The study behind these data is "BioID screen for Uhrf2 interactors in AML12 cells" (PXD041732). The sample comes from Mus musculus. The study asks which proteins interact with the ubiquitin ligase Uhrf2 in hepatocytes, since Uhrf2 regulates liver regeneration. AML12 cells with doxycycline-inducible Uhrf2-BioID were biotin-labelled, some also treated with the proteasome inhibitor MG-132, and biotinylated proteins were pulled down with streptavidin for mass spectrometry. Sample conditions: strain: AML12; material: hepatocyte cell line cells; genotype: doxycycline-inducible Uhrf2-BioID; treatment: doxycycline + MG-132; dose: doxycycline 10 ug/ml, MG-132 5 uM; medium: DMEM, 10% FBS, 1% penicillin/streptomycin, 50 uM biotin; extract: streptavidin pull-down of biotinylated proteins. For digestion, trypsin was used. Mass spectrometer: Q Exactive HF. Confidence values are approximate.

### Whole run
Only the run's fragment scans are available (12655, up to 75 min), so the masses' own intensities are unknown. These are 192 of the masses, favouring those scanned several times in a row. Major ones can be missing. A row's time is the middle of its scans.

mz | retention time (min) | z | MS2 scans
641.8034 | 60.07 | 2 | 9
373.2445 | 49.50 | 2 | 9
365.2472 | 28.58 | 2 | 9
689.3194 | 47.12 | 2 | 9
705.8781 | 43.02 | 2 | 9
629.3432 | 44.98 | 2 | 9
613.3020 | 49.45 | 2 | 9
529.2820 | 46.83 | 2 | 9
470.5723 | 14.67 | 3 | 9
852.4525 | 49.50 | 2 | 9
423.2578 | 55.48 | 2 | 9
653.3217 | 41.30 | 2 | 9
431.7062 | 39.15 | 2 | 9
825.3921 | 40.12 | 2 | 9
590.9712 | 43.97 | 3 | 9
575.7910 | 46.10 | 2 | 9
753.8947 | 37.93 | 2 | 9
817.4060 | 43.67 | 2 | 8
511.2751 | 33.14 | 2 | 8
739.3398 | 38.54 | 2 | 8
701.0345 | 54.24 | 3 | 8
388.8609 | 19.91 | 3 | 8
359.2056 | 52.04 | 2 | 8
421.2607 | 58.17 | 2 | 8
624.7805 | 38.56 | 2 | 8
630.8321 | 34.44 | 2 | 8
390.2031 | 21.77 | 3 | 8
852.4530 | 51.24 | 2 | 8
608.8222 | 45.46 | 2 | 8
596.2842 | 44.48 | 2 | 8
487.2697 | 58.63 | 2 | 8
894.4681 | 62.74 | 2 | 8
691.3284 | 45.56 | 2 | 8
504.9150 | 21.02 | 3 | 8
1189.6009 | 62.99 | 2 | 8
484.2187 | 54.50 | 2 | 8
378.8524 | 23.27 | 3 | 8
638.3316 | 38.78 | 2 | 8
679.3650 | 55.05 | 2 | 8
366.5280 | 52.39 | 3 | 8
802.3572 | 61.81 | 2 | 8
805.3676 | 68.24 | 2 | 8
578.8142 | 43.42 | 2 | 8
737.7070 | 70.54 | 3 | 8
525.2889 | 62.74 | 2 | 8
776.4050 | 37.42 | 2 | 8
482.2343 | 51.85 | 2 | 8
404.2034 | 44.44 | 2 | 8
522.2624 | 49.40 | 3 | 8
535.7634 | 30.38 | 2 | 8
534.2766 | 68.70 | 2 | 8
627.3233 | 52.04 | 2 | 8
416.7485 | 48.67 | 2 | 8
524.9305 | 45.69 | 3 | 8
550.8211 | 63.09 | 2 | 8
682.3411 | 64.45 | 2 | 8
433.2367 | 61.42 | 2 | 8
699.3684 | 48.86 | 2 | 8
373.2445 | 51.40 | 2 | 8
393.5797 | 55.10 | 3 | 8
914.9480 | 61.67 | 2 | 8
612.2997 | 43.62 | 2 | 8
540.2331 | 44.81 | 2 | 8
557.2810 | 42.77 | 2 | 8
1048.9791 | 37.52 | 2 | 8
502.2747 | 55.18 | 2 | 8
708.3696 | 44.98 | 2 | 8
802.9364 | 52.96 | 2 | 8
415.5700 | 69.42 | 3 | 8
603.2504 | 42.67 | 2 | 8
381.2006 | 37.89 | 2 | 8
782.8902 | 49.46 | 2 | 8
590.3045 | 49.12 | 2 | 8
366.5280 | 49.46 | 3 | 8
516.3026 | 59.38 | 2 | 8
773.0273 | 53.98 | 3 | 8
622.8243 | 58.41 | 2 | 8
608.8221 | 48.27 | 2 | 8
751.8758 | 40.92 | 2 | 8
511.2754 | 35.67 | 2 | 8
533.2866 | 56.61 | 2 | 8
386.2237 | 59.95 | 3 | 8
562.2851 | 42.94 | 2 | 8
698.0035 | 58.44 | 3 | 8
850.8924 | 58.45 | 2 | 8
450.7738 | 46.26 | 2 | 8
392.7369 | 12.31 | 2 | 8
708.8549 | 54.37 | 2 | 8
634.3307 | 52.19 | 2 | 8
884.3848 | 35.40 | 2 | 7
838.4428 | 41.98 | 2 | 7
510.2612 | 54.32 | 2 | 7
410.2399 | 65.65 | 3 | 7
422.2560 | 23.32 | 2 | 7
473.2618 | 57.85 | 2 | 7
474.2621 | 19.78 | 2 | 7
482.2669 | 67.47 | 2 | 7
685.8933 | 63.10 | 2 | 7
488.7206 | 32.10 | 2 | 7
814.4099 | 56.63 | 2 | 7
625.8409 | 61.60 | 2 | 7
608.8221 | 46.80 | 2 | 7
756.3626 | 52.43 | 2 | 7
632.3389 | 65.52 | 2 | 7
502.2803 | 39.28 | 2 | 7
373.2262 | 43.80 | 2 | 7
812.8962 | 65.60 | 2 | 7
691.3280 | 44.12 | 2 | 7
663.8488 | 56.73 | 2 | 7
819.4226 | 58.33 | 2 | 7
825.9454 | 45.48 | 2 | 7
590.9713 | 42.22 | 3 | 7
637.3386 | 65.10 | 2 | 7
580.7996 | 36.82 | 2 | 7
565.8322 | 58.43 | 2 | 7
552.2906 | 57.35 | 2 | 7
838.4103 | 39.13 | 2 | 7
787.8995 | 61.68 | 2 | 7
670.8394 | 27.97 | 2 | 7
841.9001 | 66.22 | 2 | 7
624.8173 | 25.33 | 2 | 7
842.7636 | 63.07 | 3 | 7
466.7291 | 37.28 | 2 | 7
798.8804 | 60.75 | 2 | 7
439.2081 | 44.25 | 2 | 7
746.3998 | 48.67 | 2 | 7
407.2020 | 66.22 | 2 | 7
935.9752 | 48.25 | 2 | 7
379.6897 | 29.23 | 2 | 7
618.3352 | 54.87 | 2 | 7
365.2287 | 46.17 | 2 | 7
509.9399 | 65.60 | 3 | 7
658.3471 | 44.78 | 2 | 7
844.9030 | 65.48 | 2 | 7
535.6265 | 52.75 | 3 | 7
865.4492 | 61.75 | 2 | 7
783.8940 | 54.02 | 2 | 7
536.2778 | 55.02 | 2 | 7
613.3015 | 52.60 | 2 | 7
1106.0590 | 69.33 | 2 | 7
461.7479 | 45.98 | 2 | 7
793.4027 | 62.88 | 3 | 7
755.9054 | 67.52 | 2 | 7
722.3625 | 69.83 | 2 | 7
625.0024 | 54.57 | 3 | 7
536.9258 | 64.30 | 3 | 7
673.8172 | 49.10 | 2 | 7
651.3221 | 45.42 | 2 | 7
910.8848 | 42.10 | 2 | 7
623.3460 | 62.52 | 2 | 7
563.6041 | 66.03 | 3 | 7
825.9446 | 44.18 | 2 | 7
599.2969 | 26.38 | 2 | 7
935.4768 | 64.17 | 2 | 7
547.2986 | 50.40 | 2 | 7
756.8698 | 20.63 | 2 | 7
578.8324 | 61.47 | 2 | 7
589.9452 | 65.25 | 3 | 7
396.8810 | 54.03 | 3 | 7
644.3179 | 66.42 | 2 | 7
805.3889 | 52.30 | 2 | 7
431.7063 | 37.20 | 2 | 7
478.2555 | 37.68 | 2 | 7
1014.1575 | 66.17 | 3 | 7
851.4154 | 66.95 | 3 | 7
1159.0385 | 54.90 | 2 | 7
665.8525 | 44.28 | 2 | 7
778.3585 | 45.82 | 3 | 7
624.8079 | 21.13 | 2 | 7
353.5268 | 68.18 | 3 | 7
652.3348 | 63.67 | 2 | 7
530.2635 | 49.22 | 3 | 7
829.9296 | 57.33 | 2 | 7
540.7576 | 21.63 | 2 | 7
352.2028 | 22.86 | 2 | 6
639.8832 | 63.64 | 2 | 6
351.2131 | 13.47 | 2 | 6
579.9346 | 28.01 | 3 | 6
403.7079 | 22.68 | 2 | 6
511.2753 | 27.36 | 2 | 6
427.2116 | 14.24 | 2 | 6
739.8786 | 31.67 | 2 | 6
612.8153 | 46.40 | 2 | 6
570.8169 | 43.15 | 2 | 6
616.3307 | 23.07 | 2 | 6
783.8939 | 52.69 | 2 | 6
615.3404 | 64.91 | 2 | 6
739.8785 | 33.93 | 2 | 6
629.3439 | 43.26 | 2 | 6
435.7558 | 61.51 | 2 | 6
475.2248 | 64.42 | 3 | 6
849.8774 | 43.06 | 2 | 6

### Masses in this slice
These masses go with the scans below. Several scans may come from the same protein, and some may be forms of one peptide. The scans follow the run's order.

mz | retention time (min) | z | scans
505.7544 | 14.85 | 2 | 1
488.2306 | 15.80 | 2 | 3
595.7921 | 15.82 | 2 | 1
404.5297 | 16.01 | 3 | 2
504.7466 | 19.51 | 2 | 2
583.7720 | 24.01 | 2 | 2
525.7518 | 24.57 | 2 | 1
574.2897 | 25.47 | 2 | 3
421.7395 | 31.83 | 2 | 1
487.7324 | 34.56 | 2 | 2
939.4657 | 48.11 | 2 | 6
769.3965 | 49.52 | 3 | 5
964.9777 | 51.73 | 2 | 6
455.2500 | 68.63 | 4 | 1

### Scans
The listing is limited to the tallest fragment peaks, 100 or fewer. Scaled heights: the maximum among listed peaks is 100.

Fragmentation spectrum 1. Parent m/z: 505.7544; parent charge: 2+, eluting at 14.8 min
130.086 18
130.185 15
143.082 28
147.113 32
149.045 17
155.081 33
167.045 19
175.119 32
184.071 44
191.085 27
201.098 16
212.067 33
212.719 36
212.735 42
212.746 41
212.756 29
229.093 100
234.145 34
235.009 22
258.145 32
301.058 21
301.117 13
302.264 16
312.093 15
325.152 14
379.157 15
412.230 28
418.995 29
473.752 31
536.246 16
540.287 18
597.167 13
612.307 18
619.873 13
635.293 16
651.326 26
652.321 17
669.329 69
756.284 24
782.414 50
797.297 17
Ions assigned: 130.086 = y1-NH3 | 147.113 = y1 | 201.098 = a2 | 212.067 = b2-NH3 | 229.093 = b2 | 258.145 = y2-NH3 | 325.152 = b3-NH3 | 412.230 = y3 | 540.287 = y4 | 651.326 = y5-H2O | 669.329 = y5 | 782.414 = y6
Putative peptide: NNIEQHQK
Reliability: secure, 99%

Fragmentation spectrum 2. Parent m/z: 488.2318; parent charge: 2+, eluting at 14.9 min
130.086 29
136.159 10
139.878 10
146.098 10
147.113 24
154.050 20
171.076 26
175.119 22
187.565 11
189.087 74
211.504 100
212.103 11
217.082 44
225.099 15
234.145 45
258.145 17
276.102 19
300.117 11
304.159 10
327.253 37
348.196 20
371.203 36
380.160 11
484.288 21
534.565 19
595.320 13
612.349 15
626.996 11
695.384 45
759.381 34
Ions assigned: 130.086 = y1-NH3 | 147.113 = y1 | 189.087 = a2 | 217.082 = b2 | 225.099 = int HS | 234.145 = y2 | 276.102 = int M[Oxidation]Q | 300.117 = b3-CH4SO | 371.203 = y3 | 484.288 = y4 | 595.320 = y5-NH3 | 612.349 = y5 | 695.384 = y6-CH4SO | 759.381 = y6
Putative peptide: SEM[Oxidation]QIHSK
Reliability: secure, 99%

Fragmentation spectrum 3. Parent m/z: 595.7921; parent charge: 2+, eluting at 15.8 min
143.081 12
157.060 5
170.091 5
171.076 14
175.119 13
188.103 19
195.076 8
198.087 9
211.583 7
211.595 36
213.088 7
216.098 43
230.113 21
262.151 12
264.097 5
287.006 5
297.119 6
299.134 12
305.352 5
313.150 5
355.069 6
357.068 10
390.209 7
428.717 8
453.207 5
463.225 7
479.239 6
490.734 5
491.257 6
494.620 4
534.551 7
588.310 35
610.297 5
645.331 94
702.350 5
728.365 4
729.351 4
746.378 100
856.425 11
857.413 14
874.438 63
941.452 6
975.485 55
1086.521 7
Ions assigned: 175.119 = y1 | 188.103 = a2 | 198.087 = b2-H2O | 216.098 = b2 | 230.113 = int TQ | 262.151 = y2 | 299.134 = b3-H2O | 390.209 = y3 | 428.717 = y8-H2O²⁺ | 479.239 = y9-H2O²⁺ | 491.257 = y4 | 588.310 = y5 | 645.331 = y6 | 728.365 = y7-H2O | 729.351 = y7-NH3 | 746.378 = y7 | 856.425 = y8-H2O | 857.413 = y8-NH3 | 874.438 = y8 | 975.485 = y9
Putative peptide: NTTQTGPTQSR
Reliability: secure, 99%

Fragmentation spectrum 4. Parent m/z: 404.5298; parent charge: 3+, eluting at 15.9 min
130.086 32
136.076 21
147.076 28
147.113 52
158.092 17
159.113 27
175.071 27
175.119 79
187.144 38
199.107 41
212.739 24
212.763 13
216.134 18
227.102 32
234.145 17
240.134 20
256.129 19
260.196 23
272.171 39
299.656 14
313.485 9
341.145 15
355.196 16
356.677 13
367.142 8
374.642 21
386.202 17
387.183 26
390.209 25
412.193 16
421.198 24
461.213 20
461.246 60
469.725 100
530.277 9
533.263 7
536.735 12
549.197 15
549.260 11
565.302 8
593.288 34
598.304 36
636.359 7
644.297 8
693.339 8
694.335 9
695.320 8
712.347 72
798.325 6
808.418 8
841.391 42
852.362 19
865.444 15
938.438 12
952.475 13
Ions assigned: 147.076 = a2 | 158.092 = y1-NH3 | 175.071 = b2 | 175.119 = y1 | 199.107 = int PE-CO | 227.102 = int PE | 256.129 = b3-H2O | 299.656 = y5²⁺ | 313.485 = y8³⁺ | 341.145 = int PEN | 356.677 = y6²⁺ | 390.209 = y3 | 412.193 = y7-H2O²⁺ | 421.198 = y7²⁺ | 461.213 = y8-NH3²⁺ | 461.246 = y4 | 469.725 = y8²⁺ | 598.304 = y5 | 694.335 = y6-H2O | 695.320 = y6-NH3 | 712.347 = y6 | 841.391 = y7 | 938.438 = y8
Putative peptide: SSVPENHAQSR
Reliability: secure, 99%

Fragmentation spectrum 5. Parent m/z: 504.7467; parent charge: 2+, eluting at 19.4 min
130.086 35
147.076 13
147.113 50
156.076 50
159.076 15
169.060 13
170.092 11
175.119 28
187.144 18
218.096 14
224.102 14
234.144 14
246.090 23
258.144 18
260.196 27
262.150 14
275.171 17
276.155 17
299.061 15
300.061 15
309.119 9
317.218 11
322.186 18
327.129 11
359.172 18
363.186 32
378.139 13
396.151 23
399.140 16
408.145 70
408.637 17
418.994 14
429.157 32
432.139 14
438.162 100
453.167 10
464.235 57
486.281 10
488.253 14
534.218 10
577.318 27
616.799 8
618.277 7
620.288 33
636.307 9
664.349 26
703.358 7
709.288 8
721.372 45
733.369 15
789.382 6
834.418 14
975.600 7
Ions assigned: 130.086 = y1-NH3 | 147.113 = y1 | 159.076 = a2 | 169.060 = b2-H2O | 258.144 = y2-H2O | 276.155 = y2 | 327.129 = b4-H2O | 363.186 = y3 | 464.235 = y4 | 577.318 = y5 | 664.349 = y6 | 703.358 = y7-H2O | 721.372 = y7
Putative peptide: EGTGSITSEK
Reliability: secure, 99%
Probably co-isolated: SSTLTDEGAK (2+), giving 275.171 = y3 | 620.288 = y6 | 733.369 = y7 | 834.418 = y8

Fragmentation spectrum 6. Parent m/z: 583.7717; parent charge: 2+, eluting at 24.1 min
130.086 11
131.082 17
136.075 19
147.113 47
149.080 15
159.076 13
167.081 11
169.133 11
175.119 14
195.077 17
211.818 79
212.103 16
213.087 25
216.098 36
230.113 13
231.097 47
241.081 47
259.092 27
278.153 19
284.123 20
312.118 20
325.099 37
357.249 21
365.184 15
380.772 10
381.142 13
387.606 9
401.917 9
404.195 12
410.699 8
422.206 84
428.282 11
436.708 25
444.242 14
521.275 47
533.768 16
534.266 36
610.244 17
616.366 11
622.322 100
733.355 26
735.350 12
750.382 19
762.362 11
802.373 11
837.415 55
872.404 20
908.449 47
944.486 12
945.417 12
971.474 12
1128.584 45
Ions assigned: 130.086 = y1-NH3 | 131.082 = int AS-CO | 147.113 = y1 | 159.076 = int AS | 212.103 = int QT-H2O | 216.098 = int SQ | 230.113 = int QT | 231.097 = a2 | 241.081 = b2-H2O | 259.092 = b2 | 278.153 = y2 | 312.118 = b3-H2O | 365.184 = y3 | 404.195 = y4-H2O | 410.699 = y8-NH3²⁺ | 422.206 = y4 | 521.275 = y5 | 622.322 = y6 | 733.355 = y7-NH3 | 750.382 = y7 | 837.415 = y8 | 908.449 = y9
Putative peptide: EEASQTVGSMK
Reliability: secure, 99%

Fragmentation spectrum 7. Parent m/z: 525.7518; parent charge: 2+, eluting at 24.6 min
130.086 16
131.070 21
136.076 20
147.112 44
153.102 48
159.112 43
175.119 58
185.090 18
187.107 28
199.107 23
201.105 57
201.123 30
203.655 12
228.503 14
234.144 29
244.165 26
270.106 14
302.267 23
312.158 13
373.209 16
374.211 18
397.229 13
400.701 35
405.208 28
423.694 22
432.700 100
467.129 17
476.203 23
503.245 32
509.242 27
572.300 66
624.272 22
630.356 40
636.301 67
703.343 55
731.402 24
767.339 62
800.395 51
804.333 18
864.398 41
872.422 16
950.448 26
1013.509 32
Ions assigned: 130.086 = y1-NH3 | 147.112 = y1 | 159.112 = a2 | 187.107 = b2 | 244.165 = y2 | 400.701 = y8-CH4SO²⁺ | 423.694 = y8-H2O²⁺ | 432.700 = y8²⁺ | 572.300 = y6-CH4SO | 636.301 = y6 | 703.343 = y7-CH4SO | 767.339 = y7 | 800.395 = y8-CH4SO | 864.398 = y8
Putative peptide: VSPMTM[Oxidation]SGPK
Reliability: secure, 98%

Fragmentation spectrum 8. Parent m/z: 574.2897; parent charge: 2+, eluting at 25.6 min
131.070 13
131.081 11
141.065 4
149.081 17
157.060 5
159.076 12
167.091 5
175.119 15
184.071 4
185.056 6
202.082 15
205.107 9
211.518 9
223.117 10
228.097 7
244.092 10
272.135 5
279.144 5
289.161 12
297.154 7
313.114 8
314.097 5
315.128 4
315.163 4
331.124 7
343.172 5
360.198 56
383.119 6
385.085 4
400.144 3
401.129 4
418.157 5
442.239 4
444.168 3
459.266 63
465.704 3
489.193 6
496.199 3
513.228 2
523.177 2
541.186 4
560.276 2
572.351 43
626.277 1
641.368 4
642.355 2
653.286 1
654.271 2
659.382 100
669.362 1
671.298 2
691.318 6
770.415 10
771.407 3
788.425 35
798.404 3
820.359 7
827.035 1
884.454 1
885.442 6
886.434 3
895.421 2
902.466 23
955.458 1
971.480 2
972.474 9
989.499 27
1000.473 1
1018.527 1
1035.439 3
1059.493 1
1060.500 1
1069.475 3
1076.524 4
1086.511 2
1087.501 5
Ions assigned: 131.081 = a2 | 141.065 = b2-H2O | 159.076 = b2 | 175.119 = y1 | 184.071 = int SN-H2O | 202.082 = int SN | 228.097 = b3-H2O | 244.092 = int NE | 272.135 = y2-NH3 | 289.161 = y2 | 313.114 = int SNE-H2O | 331.124 = int SNE | 343.172 = y3-NH3 | 360.198 = y3 | 418.157 = int SSNE | 442.239 = y4-NH3 | 459.266 = y4 | 489.193 = b5 | 572.351 = y5 | 641.368 = y6-H2O | 642.355 = y6-NH3 | 659.382 = y6 | 671.298 = b7-H2O | 770.415 = y7-H2O | 788.425 = y7 | 884.454 = y8-H2O | 885.442 = y8-NH3 | 902.466 = y8 | 971.480 = y9-H2O | 972.474 = y9-NH3 | 989.499 = y9 | 1076.524 = y10
Putative peptide: ASSNESLVANR
Reliability: secure, 99%

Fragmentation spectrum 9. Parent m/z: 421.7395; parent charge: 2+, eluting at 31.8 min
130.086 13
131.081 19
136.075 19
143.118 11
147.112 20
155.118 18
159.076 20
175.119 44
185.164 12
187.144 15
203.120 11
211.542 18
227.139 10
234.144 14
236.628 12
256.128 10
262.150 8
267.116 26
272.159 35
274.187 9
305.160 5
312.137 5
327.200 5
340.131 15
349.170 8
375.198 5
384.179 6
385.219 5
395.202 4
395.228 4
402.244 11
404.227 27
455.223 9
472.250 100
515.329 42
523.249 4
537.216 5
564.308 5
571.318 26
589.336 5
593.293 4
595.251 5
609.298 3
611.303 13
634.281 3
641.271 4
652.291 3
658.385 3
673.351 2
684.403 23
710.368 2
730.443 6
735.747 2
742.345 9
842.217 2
Ions assigned: 131.081 = a2 | 159.076 = b2 | 175.119 = y1 | 236.628 = y4²⁺ | 272.159 = b3 | 375.198 = y3 | 455.223 = y4-NH3 | 472.250 = y4 | 571.318 = y5 | 684.403 = y6
Putative peptide: SALVPAER
Reliability: secure, 99%

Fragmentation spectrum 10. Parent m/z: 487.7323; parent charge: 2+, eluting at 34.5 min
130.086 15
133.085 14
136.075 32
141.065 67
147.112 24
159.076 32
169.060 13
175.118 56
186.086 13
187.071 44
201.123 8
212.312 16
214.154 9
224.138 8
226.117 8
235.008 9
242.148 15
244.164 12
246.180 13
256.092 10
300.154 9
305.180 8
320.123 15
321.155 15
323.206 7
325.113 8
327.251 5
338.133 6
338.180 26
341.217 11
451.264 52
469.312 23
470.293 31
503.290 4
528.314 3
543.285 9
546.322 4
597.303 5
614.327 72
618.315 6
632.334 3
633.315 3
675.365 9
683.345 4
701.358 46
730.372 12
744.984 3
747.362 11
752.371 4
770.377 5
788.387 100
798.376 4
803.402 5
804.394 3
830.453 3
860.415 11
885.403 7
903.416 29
Ions assigned: 136.075 = immonium Y | 159.076 = a2 | 169.060 = b2-H2O | 175.118 = y1 | 187.071 = b2 | 256.092 = b3-H2O | 320.123 = int SSY-H2O | 321.155 = y2-NH3 | 338.133 = int SSY | 338.180 = y2 | 451.264 = y3 | 597.303 = y4-NH3 | 614.327 = y4 | 683.345 = y5-H2O | 701.358 = y5 | 770.377 = y6-H2O | 788.387 = y6 | 885.403 = y7-H2O | 903.416 = y7
Putative peptide: ADSSYLYR
Reliability: secure, 99%

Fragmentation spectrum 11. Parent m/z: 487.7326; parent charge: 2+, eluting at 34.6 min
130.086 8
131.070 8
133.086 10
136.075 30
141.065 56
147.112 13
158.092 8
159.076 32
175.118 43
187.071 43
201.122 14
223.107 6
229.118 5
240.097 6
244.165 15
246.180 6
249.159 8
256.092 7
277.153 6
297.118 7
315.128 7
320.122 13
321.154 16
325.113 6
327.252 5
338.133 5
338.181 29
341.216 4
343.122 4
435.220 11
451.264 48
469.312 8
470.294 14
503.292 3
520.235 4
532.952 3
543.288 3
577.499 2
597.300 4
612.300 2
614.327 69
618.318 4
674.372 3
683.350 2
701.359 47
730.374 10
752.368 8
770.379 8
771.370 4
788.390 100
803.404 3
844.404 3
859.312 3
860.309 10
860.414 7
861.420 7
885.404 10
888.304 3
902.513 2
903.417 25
Same precursor as scan 10 and at about the same time. Shared peaks include scan 10's b2, y1, y2, y3, y4, y5, y6 and y7.
Ions assigned: 136.075 = immonium Y | 158.092 = y1-NH3 | 159.076 = a2 | 175.118 = y1 | 187.071 = b2 | 249.159 = int YL-CO | 256.092 = b3-H2O | 277.153 = int YL | 320.122 = int SSY-H2O | 321.154 = y2-NH3 | 338.133 = int SSY | 338.181 = y2 | 343.122 = b4-H2O | 451.264 = y3 | 597.300 = y4-NH3 | 614.327 = y4 | 683.350 = y5-H2O | 701.359 = y5 | 770.379 = y6-H2O | 771.370 = y6-NH3 | 788.390 = y6 | 885.404 = y7-H2O | 903.417 = y7
Putative peptide: ADSSYLYR
Reliability: secure, 99%

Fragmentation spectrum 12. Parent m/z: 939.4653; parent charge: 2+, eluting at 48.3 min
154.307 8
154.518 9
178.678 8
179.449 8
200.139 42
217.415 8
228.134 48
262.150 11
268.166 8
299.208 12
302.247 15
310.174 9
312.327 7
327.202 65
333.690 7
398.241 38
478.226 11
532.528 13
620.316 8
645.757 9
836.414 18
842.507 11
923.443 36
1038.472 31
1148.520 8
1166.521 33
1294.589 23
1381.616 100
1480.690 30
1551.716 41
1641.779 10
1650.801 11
Ions assigned: 200.139 = a2 | 228.134 = b2 | 262.150 = y2 | 299.208 = a3 | 310.174 = b3-NH3 | 327.202 = b3 | 398.241 = b4 | 478.226 = y4 | 836.414 = y8 | 923.443 = y9 | 1038.472 = y10 | 1148.520 = y11-H2O | 1166.521 = y11 | 1294.589 = y12 | 1381.616 = y13 | 1480.690 = y14 | 1551.716 = y15 | 1650.801 = y16
Putative peptide: NLVAVSQQDSGTSLSESR
Reliability: secure, 99%

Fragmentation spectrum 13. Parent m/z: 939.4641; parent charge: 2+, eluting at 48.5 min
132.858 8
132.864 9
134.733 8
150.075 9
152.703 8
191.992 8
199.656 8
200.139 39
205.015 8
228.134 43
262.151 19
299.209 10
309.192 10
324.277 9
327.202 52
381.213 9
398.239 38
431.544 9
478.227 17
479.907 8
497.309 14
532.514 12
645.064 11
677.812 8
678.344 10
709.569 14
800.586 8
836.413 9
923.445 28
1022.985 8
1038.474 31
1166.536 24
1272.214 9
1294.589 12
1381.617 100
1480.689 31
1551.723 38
Same precursor as scan 12 and at about the same time. The peaks in common include that scan's y8, y9, y10, y11, y12, y13, y14 and y15.
Ions assigned: 200.139 = a2 | 228.134 = b2 | 262.151 = y2 | 299.209 = a3 | 309.192 = b3-H2O | 327.202 = b3 | 381.213 = b4-NH3 | 398.239 = b4 | 478.227 = y4 | 497.309 = b5 | 678.344 = y6 | 836.413 = y8 | 923.445 = y9 | 1038.474 = y10 | 1166.536 = y11 | 1294.589 = y12 | 1381.617 = y13 | 1480.689 = y14 | 1551.723 = y15
Putative peptide: NLVAVSQQDSGTSLSESR
Reliability: secure, 99%

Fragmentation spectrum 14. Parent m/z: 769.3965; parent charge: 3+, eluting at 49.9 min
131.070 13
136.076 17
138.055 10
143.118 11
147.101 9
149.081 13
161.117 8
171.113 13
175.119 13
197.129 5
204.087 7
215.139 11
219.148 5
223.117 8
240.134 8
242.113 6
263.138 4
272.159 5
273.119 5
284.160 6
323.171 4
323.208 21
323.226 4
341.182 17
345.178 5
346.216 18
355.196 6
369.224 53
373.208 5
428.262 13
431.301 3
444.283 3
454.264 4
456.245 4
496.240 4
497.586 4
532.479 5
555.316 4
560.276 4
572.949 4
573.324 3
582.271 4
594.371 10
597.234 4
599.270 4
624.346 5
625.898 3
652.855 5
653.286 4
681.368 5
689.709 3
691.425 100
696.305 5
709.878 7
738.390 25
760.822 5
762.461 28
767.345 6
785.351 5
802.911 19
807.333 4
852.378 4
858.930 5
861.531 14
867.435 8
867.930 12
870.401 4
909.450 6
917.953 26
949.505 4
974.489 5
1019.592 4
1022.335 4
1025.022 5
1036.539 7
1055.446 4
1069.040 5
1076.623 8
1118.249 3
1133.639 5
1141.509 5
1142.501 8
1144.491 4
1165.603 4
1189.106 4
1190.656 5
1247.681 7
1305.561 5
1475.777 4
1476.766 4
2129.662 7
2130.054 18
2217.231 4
Ions assigned: 143.118 = a2 | 171.113 = b2 | 175.119 = y1 | 197.129 = int TL-H2O | 215.139 = int TL | 240.134 = b3-H2O | 272.159 = int TVA | 273.119 = int GGGT | 323.208 = int PPK | 341.182 = b4-H2O | 346.216 = y6²⁺ | 369.224 = y3 | 373.208 = int ASTL | 454.264 = b5-H2O | 555.316 = b6-H2O | 573.324 = b6 | 594.371 = y5 | 624.346 = y14²⁺ | 652.855 = y15²⁺ | 681.368 = y16²⁺ | 691.425 = y6 | 709.878 = y17²⁺ | 738.390 = y18²⁺ | 762.461 = y7 | 802.911 = y19²⁺ | 861.531 = y8 | 867.435 = y20²⁺ | 867.930 = y20²⁺+i | 909.450 = y21-NH3²⁺ | 917.953 = y21²⁺ | 974.489 = y22²⁺ | 1019.592 = y10 | 1025.022 = y23²⁺ | 1076.623 = y11 | 1133.639 = y12 | 1190.656 = y13 | 1247.681 = y14 | 1475.777 = y18
Putative peptide: VASTLTEEGGGGGGGGGTVAPPKPPR
Reliability: secure, 99%

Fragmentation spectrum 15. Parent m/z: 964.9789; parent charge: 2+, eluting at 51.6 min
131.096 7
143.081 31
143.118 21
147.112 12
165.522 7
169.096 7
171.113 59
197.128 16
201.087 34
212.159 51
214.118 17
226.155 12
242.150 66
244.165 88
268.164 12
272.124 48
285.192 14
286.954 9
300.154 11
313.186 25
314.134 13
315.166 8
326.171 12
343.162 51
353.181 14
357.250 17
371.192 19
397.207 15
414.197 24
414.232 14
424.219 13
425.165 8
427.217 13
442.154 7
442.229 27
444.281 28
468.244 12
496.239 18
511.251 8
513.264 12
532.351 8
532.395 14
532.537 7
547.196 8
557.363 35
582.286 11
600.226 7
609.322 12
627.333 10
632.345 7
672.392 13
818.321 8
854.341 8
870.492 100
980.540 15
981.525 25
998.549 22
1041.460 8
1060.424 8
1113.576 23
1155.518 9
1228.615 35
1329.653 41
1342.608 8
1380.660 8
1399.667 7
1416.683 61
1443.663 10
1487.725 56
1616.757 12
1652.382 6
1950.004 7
Ions assigned: 143.081 = int AA | 143.118 = a2 | 147.112 = y1 | 171.113 = b2 | 201.087 = int AE | 214.118 = int AAA | 226.155 = y2-H2O | 242.150 = b3 | 244.165 = y2 | 272.124 = int AAE | 285.192 = a4 | 313.186 = b4 | 314.134 = int PTD | 343.162 = int AAAE | 357.250 = y3 | 414.232 = a5 | 424.219 = b5-H2O | 427.217 = int PTDL | 442.229 = b5 | 444.281 = y4 | 513.264 = b6 | 557.363 = y5 | 582.286 = b7-H2O | 627.333 = int PTDLSL | 672.392 = y6 | 870.492 = y8 | 980.540 = y9-H2O | 981.525 = y9-NH3 | 998.549 = y9 | 1113.576 = y10 | 1228.615 = y11 | 1329.653 = y12 | 1399.667 = y13-NH3 | 1416.683 = y13 | 1487.725 = y14 | 1616.757 = y15
Putative peptide: VAAAEASTDDQPTDLSLPK
Reliability: secure, 99%

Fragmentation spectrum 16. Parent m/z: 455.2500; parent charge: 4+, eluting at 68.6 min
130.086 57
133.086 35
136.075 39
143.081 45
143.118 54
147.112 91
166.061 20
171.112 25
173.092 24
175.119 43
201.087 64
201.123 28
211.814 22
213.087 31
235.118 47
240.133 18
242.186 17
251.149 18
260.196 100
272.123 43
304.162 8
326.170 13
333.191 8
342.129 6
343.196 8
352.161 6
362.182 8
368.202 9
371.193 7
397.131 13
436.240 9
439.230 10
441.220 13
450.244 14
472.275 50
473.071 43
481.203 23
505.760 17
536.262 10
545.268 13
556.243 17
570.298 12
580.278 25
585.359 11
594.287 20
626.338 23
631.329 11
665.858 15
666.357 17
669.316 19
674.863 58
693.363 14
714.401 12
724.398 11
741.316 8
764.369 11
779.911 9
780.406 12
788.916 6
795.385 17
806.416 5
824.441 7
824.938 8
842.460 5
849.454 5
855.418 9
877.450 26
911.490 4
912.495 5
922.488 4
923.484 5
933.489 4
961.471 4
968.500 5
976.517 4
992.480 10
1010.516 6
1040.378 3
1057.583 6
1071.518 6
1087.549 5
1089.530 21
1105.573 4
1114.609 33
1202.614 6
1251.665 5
Ions assigned: 130.086 = y1-NH3 | 143.118 = a2 | 147.112 = y1 | 171.112 = b2 | 242.186 = y2-H2O | 260.196 = y2 | 272.123 = int AAE | 326.170 = int EVP | 343.196 = a4 | 371.193 = b4 | 450.244 = y12³⁺ | 472.275 = y4 | 585.359 = y5 | 626.338 = y11²⁺ | 665.858 = y12-H2O²⁺ | 666.357 = y12-H2O²⁺+i | 674.863 = y12²⁺ | 714.401 = y6 | 724.398 = y13²⁺ | 780.406 = y14-NH3²⁺ | 788.916 = y14²⁺ | 824.441 = y15²⁺ | 824.938 = y15²⁺+i | 842.460 = y7 | 976.517 = b10 | 1057.583 = y9 | 1087.549 = b11-NH3 | 1114.609 = y10 | 1251.665 = y11
Putative peptide: VAAEVPHGSKQELPDLK
Reliability: secure, 99%

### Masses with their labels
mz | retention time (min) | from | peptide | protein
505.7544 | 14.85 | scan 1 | NNIEQHQK | Brca2
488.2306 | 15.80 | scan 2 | SEM[Oxidation]QIHSK | Zfp384
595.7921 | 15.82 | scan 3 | NTTQTGPTQSR | Recql4
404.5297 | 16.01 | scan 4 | SSVPENHAQSR | Srrm2
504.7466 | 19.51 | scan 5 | EGTGSITSEK | Brca2
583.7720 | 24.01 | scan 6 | EEASQTVGSMK | Pml
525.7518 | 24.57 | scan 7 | VSPMTM[Oxidation]SGPK | Arid5b
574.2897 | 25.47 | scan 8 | ASSNESLVANR | Tmpo
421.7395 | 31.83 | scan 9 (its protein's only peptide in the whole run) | SALVPAER | Topbp1 (rests on one peptide)
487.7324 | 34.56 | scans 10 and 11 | ADSSYLYR | Zfp644
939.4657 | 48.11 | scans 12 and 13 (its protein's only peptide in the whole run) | NLVAVSQQDSGTSLSESR | Mdm2 (rests on one peptide)
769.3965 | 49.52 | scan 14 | VASTLTEEGGGGGGGGGTVAPPKPPR | Zfp384
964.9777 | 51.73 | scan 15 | VAAAEASTDDQPTDLSLPK | Arid5b
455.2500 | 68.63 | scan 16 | VAAEVPHGSKQELPDLK | Wiz

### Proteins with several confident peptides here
- Scans 1 and 5: 2 peptides of Breast cancer type 2 susceptibility protein homolog (Brca2, P97929). These scans cover residues 425-434 and 938-945 of its 3329 residues.
- Scans 2 and 14: 2 peptides of Zinc finger protein 384 (Zfp384, Q3U1E7). These scans cover residues 277-302 and 382-389 of its 667 residues.
- Scans 7 and 15: 2 peptides of AT-rich interactive domain-containing protein 5B (Arid5b, Q8BM75). These scans cover residues 894-912 and 957-966 of its 1188 residues.